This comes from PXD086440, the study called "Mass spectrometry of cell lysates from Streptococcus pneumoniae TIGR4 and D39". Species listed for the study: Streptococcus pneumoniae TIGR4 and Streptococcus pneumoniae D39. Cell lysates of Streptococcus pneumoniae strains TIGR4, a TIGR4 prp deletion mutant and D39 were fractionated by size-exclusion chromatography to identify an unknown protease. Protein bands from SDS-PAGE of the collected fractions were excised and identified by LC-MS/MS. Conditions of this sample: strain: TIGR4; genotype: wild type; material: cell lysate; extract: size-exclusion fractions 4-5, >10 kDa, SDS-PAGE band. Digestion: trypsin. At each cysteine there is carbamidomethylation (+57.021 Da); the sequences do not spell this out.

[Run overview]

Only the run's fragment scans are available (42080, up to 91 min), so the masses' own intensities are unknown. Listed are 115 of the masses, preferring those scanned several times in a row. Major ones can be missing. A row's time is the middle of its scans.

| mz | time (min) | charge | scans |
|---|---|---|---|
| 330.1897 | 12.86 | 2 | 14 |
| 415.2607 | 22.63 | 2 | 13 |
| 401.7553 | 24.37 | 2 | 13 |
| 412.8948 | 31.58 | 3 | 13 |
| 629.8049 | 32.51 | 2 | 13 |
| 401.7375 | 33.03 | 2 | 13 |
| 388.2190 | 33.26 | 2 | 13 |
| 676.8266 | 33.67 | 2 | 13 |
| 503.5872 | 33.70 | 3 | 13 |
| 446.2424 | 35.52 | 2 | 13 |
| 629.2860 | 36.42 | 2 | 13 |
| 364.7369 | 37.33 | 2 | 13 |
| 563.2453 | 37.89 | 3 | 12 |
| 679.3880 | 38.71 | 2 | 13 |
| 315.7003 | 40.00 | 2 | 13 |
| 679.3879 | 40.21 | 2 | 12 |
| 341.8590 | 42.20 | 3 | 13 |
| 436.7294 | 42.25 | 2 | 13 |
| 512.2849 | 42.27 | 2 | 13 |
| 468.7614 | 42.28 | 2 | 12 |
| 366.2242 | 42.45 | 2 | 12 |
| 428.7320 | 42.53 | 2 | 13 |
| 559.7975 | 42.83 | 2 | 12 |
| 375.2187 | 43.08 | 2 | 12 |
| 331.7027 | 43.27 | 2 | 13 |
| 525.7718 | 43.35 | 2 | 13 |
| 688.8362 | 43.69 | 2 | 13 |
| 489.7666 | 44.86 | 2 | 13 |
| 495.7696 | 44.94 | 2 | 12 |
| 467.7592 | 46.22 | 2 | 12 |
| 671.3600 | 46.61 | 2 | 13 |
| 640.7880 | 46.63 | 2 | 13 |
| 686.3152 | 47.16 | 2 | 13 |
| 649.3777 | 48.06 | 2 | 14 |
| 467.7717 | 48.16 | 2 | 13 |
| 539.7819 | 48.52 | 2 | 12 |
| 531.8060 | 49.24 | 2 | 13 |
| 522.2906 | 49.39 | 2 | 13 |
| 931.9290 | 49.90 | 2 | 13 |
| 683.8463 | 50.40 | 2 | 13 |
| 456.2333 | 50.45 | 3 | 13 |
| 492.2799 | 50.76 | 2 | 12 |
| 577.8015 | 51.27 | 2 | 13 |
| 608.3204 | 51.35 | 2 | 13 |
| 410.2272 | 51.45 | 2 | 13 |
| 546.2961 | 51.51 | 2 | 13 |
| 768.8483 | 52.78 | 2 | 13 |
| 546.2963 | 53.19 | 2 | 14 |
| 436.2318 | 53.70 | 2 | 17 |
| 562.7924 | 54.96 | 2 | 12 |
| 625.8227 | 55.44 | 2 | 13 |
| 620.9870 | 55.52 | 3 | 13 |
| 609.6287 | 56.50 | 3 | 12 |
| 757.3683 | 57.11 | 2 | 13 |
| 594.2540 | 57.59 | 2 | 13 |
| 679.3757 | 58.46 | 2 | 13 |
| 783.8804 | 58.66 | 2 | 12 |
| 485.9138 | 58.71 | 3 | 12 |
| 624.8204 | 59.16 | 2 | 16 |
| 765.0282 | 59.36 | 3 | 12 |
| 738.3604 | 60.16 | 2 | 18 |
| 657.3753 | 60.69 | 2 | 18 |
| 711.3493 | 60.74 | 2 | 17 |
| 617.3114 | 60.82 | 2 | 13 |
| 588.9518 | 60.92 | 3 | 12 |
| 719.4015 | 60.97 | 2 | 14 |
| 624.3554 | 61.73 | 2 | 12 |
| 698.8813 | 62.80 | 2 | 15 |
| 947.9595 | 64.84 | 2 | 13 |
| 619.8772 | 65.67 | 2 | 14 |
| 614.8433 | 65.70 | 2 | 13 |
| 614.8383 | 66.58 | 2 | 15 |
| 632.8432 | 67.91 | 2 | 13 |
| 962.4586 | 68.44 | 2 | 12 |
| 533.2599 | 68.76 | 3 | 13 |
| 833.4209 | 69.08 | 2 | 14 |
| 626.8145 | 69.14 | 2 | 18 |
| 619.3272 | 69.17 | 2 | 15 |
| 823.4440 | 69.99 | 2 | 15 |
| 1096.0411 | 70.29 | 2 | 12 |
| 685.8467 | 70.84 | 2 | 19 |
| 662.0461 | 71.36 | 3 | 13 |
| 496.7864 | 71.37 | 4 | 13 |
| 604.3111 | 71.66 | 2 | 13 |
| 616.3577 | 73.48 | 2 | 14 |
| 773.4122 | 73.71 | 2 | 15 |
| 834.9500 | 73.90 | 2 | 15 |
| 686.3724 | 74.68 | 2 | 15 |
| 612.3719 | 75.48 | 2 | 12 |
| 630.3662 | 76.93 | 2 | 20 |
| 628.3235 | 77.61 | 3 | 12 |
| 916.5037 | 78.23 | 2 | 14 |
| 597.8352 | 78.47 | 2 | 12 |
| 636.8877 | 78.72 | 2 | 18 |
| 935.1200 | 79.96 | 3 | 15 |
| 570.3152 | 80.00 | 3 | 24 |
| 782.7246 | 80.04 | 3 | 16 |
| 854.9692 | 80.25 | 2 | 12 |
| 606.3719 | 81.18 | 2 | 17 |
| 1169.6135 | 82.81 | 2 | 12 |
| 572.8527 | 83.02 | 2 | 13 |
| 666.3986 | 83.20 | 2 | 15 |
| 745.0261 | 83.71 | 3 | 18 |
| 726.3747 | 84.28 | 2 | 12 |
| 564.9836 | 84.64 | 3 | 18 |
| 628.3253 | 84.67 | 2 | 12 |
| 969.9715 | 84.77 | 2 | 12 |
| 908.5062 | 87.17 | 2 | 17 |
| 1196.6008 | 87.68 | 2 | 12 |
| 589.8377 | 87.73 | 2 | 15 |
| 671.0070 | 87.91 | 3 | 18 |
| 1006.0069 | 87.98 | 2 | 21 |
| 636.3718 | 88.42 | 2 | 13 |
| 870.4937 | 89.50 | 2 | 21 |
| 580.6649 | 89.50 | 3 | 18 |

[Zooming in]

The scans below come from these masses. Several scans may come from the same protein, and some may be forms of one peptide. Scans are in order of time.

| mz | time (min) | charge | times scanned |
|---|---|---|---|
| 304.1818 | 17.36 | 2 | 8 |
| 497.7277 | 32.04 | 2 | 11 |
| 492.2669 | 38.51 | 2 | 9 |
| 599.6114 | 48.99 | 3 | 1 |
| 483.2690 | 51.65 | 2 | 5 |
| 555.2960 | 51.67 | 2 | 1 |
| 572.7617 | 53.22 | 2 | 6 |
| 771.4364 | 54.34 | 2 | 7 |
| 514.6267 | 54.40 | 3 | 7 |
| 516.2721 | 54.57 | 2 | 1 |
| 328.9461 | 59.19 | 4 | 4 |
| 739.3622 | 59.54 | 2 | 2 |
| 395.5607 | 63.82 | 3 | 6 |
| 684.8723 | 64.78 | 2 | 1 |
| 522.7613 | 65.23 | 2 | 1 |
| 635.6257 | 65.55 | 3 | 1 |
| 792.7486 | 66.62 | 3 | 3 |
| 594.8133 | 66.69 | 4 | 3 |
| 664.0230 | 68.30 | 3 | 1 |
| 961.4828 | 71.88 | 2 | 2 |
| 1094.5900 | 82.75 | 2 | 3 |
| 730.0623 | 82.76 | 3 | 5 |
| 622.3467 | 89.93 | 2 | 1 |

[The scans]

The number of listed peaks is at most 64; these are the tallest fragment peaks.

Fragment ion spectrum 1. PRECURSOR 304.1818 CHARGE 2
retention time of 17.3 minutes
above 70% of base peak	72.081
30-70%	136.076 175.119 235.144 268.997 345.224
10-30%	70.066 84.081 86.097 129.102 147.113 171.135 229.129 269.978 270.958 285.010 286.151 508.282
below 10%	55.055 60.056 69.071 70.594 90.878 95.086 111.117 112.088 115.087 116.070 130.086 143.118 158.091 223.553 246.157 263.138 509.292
Explained peaks: -
Possible sequences: no confident match

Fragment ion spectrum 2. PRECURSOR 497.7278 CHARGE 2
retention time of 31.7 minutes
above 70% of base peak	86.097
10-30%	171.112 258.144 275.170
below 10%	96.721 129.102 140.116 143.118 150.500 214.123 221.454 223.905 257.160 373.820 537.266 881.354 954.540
Explained peaks: immonium L/I (86.097), y2-NH3 (258.144), b2 (171.112), y2 (275.170), y1-H2O (129.102), y8 (881.354), a2 (143.118), y2-H2O (257.160), y4 (537.266)
Possible sequences:
#1 LGGDDFDQK (99%)
Protein: Chaperone protein DnaK (dnaK, P95829)

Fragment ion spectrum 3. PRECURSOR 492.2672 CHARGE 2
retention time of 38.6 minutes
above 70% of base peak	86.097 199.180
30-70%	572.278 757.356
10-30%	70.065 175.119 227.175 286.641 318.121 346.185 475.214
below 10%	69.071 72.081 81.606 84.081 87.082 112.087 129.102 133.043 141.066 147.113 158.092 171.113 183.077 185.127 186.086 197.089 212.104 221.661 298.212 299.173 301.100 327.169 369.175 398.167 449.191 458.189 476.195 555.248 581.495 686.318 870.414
Explained peaks: immonium L/I (86.097), a2 (199.180), y5 (572.278), y7 (757.356), b2 (227.175), y1 (175.119), y3 (346.185), y5++ (286.641), immonium P (70.065), y1-NH3 (158.092), b3 (298.212), y6 (686.318), y5-NH3 (555.248), internal IA (185.127), internal AN (186.086), internal NP (212.104), internal NPEG (398.167), internal IAN (299.173), immonium R-NH3 (112.087)
Possible sequences:
#1 IIANPEGNR (99%)
Protein: Chaperone protein DnaK (dnaK, P95829)

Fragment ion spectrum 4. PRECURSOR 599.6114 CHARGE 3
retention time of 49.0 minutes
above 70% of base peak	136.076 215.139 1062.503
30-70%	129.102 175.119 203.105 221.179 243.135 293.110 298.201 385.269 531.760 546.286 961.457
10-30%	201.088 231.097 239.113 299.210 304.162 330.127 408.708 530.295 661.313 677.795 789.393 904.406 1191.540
Explained peaks: immonium Y (136.076), a2 (215.139), y9 (1062.503), b2 (243.135), y8 (961.457), y1 (175.119), y4 (546.286), y9++ (531.760), y5 (661.313), internal EA (201.088), internal ET (231.097), y10 (1191.540), y2 (304.162), internal EEA (330.127)
Possible sequences:
#1 LEEAYETGDKDEIER (99%)
Protein: Competence-induced protein Ccs50 (ccs50, A0A0H2URR5)

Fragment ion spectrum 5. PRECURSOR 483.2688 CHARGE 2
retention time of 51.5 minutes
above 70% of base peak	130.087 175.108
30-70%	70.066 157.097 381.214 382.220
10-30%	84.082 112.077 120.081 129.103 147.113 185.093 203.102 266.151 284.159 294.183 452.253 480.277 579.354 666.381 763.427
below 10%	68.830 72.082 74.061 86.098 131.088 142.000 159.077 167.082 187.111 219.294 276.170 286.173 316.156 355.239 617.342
Explained peaks: y1-NH3 (130.087), a2 (175.108), immonium P (70.066), y7++ (382.220), y3 (381.214), b2 (203.102), y6 (666.381), y1-H2O (129.103), b2-H2O (185.093), internal PSV-H2O (266.151), internal PSV (284.159), y7 (763.427), y1 (147.113), y4 (480.277), y2 (294.183), y5 (579.354), immonium F (120.081), immonium K-NH3 (84.082), immonium V (72.082), a1 (74.061), y2-H2O (276.170)
Possible sequences:
#1 TTPSVVSFK (99%)
Protein: Chaperone protein DnaK (dnaK, P95829)

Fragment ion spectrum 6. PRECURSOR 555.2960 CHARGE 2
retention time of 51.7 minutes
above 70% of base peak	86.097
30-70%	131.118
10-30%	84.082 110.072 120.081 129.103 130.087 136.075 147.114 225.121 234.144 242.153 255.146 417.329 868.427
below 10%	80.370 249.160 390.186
Explained peaks: immonium L/I (86.097), immonium K-NH3 (84.082), immonium F (120.081), b2 (242.153), y1 (147.114), y1-H2O (129.103), y2 (234.144), y1-NH3 (130.087), b2-NH3 (225.121), y8 (868.427)
Possible sequences:
#1 LQASFETVSK (70%)
#2 something else (30%)
Protein: Competence-induced protein Ccs50 (ccs50, A0A0H2URR5), if the peptide is right

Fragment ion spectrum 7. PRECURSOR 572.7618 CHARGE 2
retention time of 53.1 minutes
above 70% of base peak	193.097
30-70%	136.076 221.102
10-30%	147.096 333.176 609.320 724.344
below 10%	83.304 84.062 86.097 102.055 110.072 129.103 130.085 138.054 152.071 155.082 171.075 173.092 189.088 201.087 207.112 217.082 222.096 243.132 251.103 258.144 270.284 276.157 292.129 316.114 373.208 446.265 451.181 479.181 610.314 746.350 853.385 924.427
Explained peaks: a2 (193.097), immonium Y (136.076), y3 (333.176), y6 (724.344), y5 (609.320), y8 (924.427), immonium L/I (86.097), internal AED (316.114), internal AE (201.087), y1-H2O (129.103), internal AE-CO (173.092), y7 (853.385), y4 (446.265), y1-NH3 (130.085), b3 (292.129), y2-H2O (258.144), y2 (276.157), immonium E (102.055)
Possible sequences:
#1 GYAEDYLGEK (99%)
Protein: Chaperone protein DnaK (dnaK, P95829)

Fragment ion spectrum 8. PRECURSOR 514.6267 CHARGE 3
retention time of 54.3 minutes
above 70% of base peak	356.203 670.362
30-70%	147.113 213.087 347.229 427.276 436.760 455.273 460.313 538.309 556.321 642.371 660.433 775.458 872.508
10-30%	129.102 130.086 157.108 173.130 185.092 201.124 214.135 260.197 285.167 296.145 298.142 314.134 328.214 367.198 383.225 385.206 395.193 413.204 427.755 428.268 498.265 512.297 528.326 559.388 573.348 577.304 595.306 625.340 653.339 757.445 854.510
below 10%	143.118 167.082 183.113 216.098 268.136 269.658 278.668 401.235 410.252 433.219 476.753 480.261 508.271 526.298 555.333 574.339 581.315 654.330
Explained peaks: b6 (670.362), b3 (356.203), b4 (455.273), b5-H2O (538.309), y1 (147.113), y3 (347.229), internal PD (213.087), y4 (460.313), y7 (775.458), y6 (660.433), y8 (872.508), a4 (427.276), b5 (556.321), y8++ (436.760), a6 (642.371), y1-H2O (129.102), y1-NH3 (130.086), b2 (285.167), internal VT (201.124), y8-H2O++ (427.755), a3 (328.214), y2 (260.197), y5 (559.388), b6-NH3 (653.339), internal PDT (314.134), internal PD-CO (185.092), internal VT-CO (173.130), internal PDTV (413.204), y7-H2O (757.445), a5 (528.326), internal TN (216.098), b5-H2O++ (269.658), internal VT-H2O (183.113)
Possible sequences:
#1 RQAVTNPDTVISIK (99%)
Protein: Chaperone protein DnaK (dnaK, P95829)

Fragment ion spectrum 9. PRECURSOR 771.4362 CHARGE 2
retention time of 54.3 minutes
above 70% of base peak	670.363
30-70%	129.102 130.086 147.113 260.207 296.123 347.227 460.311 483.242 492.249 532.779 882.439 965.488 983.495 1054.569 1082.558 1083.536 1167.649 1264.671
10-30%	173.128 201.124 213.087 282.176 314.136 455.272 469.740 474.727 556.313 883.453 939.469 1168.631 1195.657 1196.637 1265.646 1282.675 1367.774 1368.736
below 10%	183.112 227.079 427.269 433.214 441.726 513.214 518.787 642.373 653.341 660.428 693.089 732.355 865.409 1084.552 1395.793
Same neutral mass as scan 8, at another charge and at about the same time. The peaks in common include that scan's b4, b5, b6, y1, y3, y4 and y6.
Explained peaks: b6 (670.363), y1 (147.113), b9++ (492.249), b8 (882.439), b10 (1082.558), y3 (347.227), b10-H2O++ (532.779), b9 (983.495), b9-H2O (965.488), b9-H2O++ (483.242), y4 (460.311), y1-H2O (129.102), a11 (1167.649), y1-NH3 (130.086), internal PDT-H2O (296.123), a10 (1054.569), b12-H2O (1264.671), b12 (1282.675), b11 (1195.657), internal VT-CO (173.128), b12-NH3 (1265.646), internal PDT (314.136), b5 (556.313), internal PD (213.087), b4 (455.272), internal VT (201.124), y13-NH3 (1368.736), b6-NH3 (653.341), y6 (660.428), b8++ (441.726), internal VT-H2O (183.112), b8-NH3++ (433.214), b8-NH3 (865.409)
Possible sequences:
#1 RQAVTNPDTVISIK (99%)
Protein: Chaperone protein DnaK (dnaK, P95829)

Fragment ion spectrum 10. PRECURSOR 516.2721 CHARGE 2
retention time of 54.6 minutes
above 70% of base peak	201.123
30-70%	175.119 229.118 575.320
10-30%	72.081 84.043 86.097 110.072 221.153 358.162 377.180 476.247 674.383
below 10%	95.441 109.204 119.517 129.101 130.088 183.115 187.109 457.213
Explained peaks: a2 (201.123), b2 (229.118), y5 (575.320), y1 (175.119), b3 (358.162), y4 (476.247), y3 (377.180), immonium L/I (86.097), y6 (674.383), immonium V (72.081), internal VS (187.109)
Possible sequences:
#1 DLEVVVSDR (99%)
Protein: Competence-induced protein Ccs50 (ccs50, A0A0H2URR5)

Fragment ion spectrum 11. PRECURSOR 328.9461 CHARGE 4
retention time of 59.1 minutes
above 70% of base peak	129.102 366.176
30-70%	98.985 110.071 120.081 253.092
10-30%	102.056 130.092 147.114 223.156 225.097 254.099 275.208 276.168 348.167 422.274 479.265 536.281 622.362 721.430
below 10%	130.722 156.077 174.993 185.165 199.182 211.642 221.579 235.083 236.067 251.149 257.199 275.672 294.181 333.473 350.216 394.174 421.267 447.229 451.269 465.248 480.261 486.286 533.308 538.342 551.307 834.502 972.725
Explained peaks: y1-H2O (129.102), internal IDH (366.176), immonium F (120.081), immonium H (110.071), y4++ (276.168), y3 (422.274), y5 (622.362), y1 (147.114), y2 (275.208), immonium E (102.056), b4 (479.265), y6 (721.430), internal DHLV (465.248), y7 (834.502), y4-H2O (533.308), a2 (199.182), y3++ (211.642), internal VAEF (447.229), a4 (451.269), y8++ (486.286), y2-H2O (257.199)
Possible sequences:
#1 IIDHLVAEFKK (99%)
Protein: Chaperone protein DnaK (dnaK, P95829)

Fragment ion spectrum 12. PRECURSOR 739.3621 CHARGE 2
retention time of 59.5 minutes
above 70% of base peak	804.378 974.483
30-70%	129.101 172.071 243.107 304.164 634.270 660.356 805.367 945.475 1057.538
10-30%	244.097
Explained peaks: y10 (974.483), y8 (804.378), b3 (243.107), b2 (172.071), y6 (634.270)
Possible sequences:
#1 GNALM(ox)GIGIGSGEER picked at isotope +1 (90%)
Protein: Cell division protein FtsZ (ftsZ, A0A0H2ZNE0)

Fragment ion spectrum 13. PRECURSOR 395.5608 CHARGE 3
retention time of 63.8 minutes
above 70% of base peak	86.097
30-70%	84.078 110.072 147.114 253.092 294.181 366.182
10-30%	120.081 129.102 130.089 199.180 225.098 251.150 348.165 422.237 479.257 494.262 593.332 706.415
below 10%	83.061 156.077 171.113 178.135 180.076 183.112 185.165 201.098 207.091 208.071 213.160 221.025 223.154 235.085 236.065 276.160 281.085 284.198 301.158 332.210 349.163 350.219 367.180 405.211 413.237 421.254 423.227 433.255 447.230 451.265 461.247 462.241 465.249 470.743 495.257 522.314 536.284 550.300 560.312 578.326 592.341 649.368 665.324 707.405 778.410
Relative to scan 11, the neutral mass is about 128.09 Da lighter. The peaks in common include scan 11's b4 and y1. Moved by the same mass, divided by the ion's charge: scan 11's y3 to 294.181 (y2 here), y5 to 494.262 (y4 here), y6 to 593.332 (y5 here), y7 to 706.415 (y6 here), y8++ to 422.237 (y7++ here).
Explained peaks: immonium L/I (86.097), y2 (294.181), internal DH (253.092), immonium H (110.072), y1 (147.114), y1-H2O (129.102), immonium F (120.081), y5 (593.332), y6 (706.415), y4 (494.262), y7++ (422.237), internal HL (251.150), a2 (199.180), b4 (479.257), internal DH-CO (225.098), a4 (451.265), internal HL-CO (223.154), y3-H2O (405.211), internal DHLV (465.249), internal VA (171.113), y3 (423.227), internal LV (213.160), b4-H2O (461.247), y7-H2O++ (413.237), internal LV-CO (185.165), internal LVA (284.198), internal HLV (350.219), internal HLVA (421.254), y8-H2O++ (470.743), b5 (592.341)
Possible sequences:
#1 IIDHLVAEFK (99%)
Protein: Chaperone protein DnaK (dnaK, P95829)

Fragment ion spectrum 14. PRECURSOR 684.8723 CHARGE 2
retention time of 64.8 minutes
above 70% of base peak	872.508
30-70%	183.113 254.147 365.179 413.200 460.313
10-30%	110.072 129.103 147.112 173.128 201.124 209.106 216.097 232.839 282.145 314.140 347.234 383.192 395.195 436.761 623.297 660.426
Against scan 9, this peptide measures about 173.13 Da lighter. The peaks in common include that scan's y1, y3, y4 and y6. Moved by the same mass: that scan's b4 to 282.145 (b3 here), b5 to 383.192 (b4 here).
Explained peaks: y8 (872.508), b4-H2O (365.179), internal PDTV (413.200), internal VT-H2O (183.113), y4 (460.313), a3 (254.147), y3 (347.234), y8++ (436.761), b3 (282.145), y6 (660.426), internal VT (201.124), y1 (147.112), internal TN (216.097), b4 (383.192), y1-H2O (129.103), internal VT-CO (173.128)
Possible sequences:
#1 (pyro)-QAVTNPDTVISIK (99%)
Protein: Chaperone protein DnaK (dnaK, P95829)

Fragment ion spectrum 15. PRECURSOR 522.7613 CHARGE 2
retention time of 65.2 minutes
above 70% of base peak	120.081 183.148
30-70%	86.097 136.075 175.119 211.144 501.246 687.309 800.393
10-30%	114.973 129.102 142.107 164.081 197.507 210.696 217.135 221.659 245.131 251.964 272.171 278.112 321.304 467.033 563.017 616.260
Explained peaks: internal PL-CO (183.148), immonium F (120.081), y5 (687.309), immonium Y (136.075), immonium L/I (86.097), y3 (501.246), internal PL (211.144), y6 (800.393), y1 (175.119), a2 (217.135), b2 (245.131)
Possible sequences:
#1 FPLADYYR (99%)
Protein: Competence-induced protein Ccs50 (ccs50, A0A0H2URR5)

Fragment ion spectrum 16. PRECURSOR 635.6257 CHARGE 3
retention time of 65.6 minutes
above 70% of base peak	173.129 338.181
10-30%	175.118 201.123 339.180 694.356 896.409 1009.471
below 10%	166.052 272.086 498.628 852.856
Explained peaks: a2 (173.129), y2 (338.181), y7 (896.409), b2 (201.123), y5 (694.356), y1 (175.118)
Possible sequences:
#1 SLEDQADHLSDQLDYR (90%)
Protein: Competence-induced protein Ccs50 (ccs50, A0A0H2URR5)

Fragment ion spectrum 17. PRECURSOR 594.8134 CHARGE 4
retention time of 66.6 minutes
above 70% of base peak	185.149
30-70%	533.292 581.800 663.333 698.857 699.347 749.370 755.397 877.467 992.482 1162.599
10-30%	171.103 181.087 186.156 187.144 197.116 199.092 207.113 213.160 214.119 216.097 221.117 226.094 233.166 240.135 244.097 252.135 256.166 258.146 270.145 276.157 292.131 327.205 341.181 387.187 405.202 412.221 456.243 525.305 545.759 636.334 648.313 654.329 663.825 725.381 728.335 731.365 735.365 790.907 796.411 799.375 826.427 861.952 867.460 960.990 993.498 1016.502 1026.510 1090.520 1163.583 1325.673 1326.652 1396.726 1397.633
Explained peaks: y12++ (698.857), y10 (1162.599), y11++ (663.333), y7 (877.467), y8 (992.482), y10++ (581.800), y6 (749.370), y13++ (755.397), y4 (533.292), y11 (1325.673), y2-H2O (258.146), b3 (327.205), b2 (213.160), y14++ (790.907), internal AYG (292.131), y2 (276.157), b4 (456.243), b7 (725.381), internal AAL (256.166), internal PTAA (341.181), y18++ (960.990), y3-H2O (387.187), internal PTA (270.145), y16++ (861.952), internal VN (214.119), y11-H2O++ (654.329), b6-H2O (636.334), y3 (405.202), b9 (867.460), y15++ (826.427), internal PTAAA (412.221), internal PTA-H2O (252.135), b8 (796.411), y5 (648.313), y6-H2O (731.365), internal PTAAAL (525.305), y19-H2O++ (1016.502)
Possible sequences:
#1 IVNEPTAAALAYGLDKTDKEEK (99%)
Protein: Chaperone protein DnaK (dnaK, P95829)

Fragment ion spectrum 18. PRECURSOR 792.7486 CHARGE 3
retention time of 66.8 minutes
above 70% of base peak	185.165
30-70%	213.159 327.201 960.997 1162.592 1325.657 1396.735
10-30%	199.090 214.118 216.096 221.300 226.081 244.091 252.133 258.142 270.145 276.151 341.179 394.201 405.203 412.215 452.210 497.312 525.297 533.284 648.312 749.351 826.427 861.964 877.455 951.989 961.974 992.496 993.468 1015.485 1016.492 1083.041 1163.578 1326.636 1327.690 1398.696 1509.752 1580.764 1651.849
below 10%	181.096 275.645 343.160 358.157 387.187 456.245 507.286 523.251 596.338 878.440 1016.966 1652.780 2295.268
The same neutral mass as scan 17, at another charge and at about the same time. Shared peaks include that scan's y5, y7, y8, y10, y11, y15++, y16++ and y18++.
Explained peaks: a2 (185.165), b2 (213.159), y18++ (960.997), y10 (1162.592), y11 (1325.657), b3 (327.201), internal NE (244.091), internal PTAAA (412.215), internal NE-H2O (226.081), internal PTAA (341.179), internal VN (214.118), y7 (877.455), internal NE-CO (216.096), y13 (1509.752), internal PTA-H2O (252.133), y4 (533.284), y15 (1651.849), internal PTA (270.145), y8 (992.496), y5 (648.312), y3 (405.203), y16++ (861.964), y18-H2O++ (951.989), y2-H2O (258.142), y15++ (826.427), y2 (276.151), internal VNE (343.160), y3-H2O (387.187), b4 (456.245)
Possible sequences:
#1 IVNEPTAAALAYGLDKTDKEEK (99%)
Protein: Chaperone protein DnaK (dnaK, P95829)

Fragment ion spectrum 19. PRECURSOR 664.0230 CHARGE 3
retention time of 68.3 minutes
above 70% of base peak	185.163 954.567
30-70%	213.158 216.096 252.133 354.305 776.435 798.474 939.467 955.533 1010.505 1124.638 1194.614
Explained peaks: a2 (185.163), y8 (939.467), y9 (1010.505), y11 (1194.614), b2 (213.158)
Possible sequences:
#1 IVNEPTAAALAYGLDKTDK (60%)
#2 something else (40%)
Protein: Chaperone protein DnaK (dnaK, P95829), if the peptide is right

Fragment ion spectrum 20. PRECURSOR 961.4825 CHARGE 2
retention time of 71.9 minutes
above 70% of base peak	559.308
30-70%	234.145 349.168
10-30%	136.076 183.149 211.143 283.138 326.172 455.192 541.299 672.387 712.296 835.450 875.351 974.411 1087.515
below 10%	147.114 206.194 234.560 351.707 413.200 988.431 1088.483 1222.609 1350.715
Explained peaks: y5 (559.308), y2 (234.145), y3 (349.168), internal PID (326.172), a2 (183.149), y6 (672.387), y5-H2O (541.299), y7 (835.450), b2 (211.143), internal PGQ (283.138), b10 (1087.515), immonium Y (136.076), b9 (988.431), internal PIDS (413.200), y1 (147.114)
Possible sequences:
#1 LPGQGDQEYVYLPIDSK (99%)
Protein: Competence-induced protein Ccs50 (ccs50, A0A0H2URR5)

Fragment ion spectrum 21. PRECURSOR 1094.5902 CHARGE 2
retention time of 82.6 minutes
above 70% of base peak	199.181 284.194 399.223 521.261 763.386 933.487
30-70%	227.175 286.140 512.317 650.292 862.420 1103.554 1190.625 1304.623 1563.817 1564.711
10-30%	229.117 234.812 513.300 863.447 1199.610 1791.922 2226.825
Explained peaks: b3 (284.194), internal IGID (399.223), y7 (763.386), a2 (199.181), y5 (521.261), y9 (933.487), b2 (227.175), internal GID (286.140), y6 (650.292), b5 (512.317), y16 (1563.817), y12 (1190.625), y18 (1791.922), internal ID (229.117)
Possible sequences:
#1 IIGIDLGTTNSAVAVLEGTESK (90%)
Protein: Chaperone protein DnaK (dnaK, P95829)

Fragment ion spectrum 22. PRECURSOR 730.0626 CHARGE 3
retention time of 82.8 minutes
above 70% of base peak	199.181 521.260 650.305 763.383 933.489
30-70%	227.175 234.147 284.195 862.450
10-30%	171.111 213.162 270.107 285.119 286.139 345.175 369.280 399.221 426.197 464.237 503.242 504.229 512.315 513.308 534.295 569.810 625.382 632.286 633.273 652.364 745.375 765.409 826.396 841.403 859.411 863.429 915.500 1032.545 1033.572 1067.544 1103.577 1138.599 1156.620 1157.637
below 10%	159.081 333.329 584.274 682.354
The same neutral mass as scan 21, at another charge and at about the same time. Shared peaks include that scan's b2, b3, b5, y5, y6, y7 and y9.
Explained peaks: y7 (763.383), y5 (521.260), a2 (199.181), y6 (650.305), y9 (933.489), b2 (227.175), y8 (862.450), y2 (234.147), b3 (284.195), y10 (1032.545), y3-H2O (345.175), y6-H2O (632.286), internal IG (171.111), internal GID (286.139), y4 (464.237), y11 (1103.577), b5 (512.315), y7-H2O (745.375), internal IGID (399.221), b12 (1156.620), y5-H2O (503.242), b6 (625.382), y5-NH3 (504.229), b12-H2O (1138.599), y6-NH3 (633.273)
Possible sequences:
#1 IIGIDLGTTNSAVAVLEGTESK (99%)
Protein: Chaperone protein DnaK (dnaK, P95829)

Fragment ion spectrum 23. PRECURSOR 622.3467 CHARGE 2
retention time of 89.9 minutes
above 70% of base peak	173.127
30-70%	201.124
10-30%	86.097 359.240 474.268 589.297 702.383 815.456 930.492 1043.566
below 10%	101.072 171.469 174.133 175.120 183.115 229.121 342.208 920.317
Explained peaks: a2 (173.127), b2 (201.124), immonium L/I (86.097), y7 (815.456), y3 (359.240), y5 (589.297), y9 (1043.566), y4 (474.268), y6 (702.383), y8 (930.492), y1 (175.120), internal LD (229.121), b2-H2O (183.115)
Possible sequences:
#1 TVLDLLDDLAR (50%)
#2 TVLDLLDDIAR (50%)
The sequence fits with Ile and with Leu.
Protein: Pseudouridine synthase (rsuA-1, A0A0H2ZP13)

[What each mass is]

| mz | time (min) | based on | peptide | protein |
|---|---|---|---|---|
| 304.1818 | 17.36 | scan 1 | unassigned | - |
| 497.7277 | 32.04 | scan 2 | LGGDDFDQK | dnaK |
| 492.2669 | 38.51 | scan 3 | IIANPEGNR | dnaK |
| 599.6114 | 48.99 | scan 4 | LEEAYETGDKDEIER | ccs50 |
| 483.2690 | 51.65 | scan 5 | TTPSVVSFK | dnaK |
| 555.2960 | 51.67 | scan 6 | LQASFETVSK (uncertain) | ccs50, if the peptide is right |
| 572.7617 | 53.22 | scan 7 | GYAEDYLGEK | dnaK |
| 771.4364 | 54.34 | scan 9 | RQAVTNPDTVISIK | dnaK |
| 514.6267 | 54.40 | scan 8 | RQAVTNPDTVISIK | dnaK |
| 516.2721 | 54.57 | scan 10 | DLEVVVSDR | ccs50 |
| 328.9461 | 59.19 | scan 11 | IIDHLVAEFKK | dnaK |
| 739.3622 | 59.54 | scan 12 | GNALM(ox)GIGIGSGEER picked at isotope +1 | ftsZ |
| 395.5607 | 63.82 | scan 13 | IIDHLVAEFK | dnaK |
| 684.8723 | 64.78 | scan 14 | (pyro)-QAVTNPDTVISIK | dnaK |
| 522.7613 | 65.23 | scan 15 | FPLADYYR | ccs50 |
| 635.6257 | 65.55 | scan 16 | SLEDQADHLSDQLDYR | ccs50 |
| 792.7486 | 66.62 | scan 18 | IVNEPTAAALAYGLDKTDKEEK | dnaK |
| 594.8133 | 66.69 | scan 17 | IVNEPTAAALAYGLDKTDKEEK | dnaK |
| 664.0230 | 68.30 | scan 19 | IVNEPTAAALAYGLDKTDK (uncertain) | dnaK, if the peptide is right |
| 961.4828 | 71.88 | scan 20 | LPGQGDQEYVYLPIDSK | ccs50 |
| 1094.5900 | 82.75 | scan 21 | IIGIDLGTTNSAVAVLEGTESK | dnaK |
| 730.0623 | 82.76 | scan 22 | IIGIDLGTTNSAVAVLEGTESK | dnaK |
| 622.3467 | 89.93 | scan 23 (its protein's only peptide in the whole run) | TVLDLLDDLAR (I or L uncertain) | rsuA-1 (rests on one peptide) |

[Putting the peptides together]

- Scans 2, 3, 5, 7, 8, 9, 11, 13, 14, 17, 18, 21 and 22: 10 peptides of Chaperone protein DnaK (dnaK, P95829). These scans cover residues 4-43, 55-68, 99-108, 142-163 and 197-216 of its 607 residues. Scan 19 may belong here too.
- Scans 4, 10, 15, 16 and 20: 5 peptides of Competence-induced protein Ccs50 (ccs50, A0A0H2URR5). These scans cover residues 33-48, 62-70 and 216-255 of its 418 residues. Scan 6 may belong here too.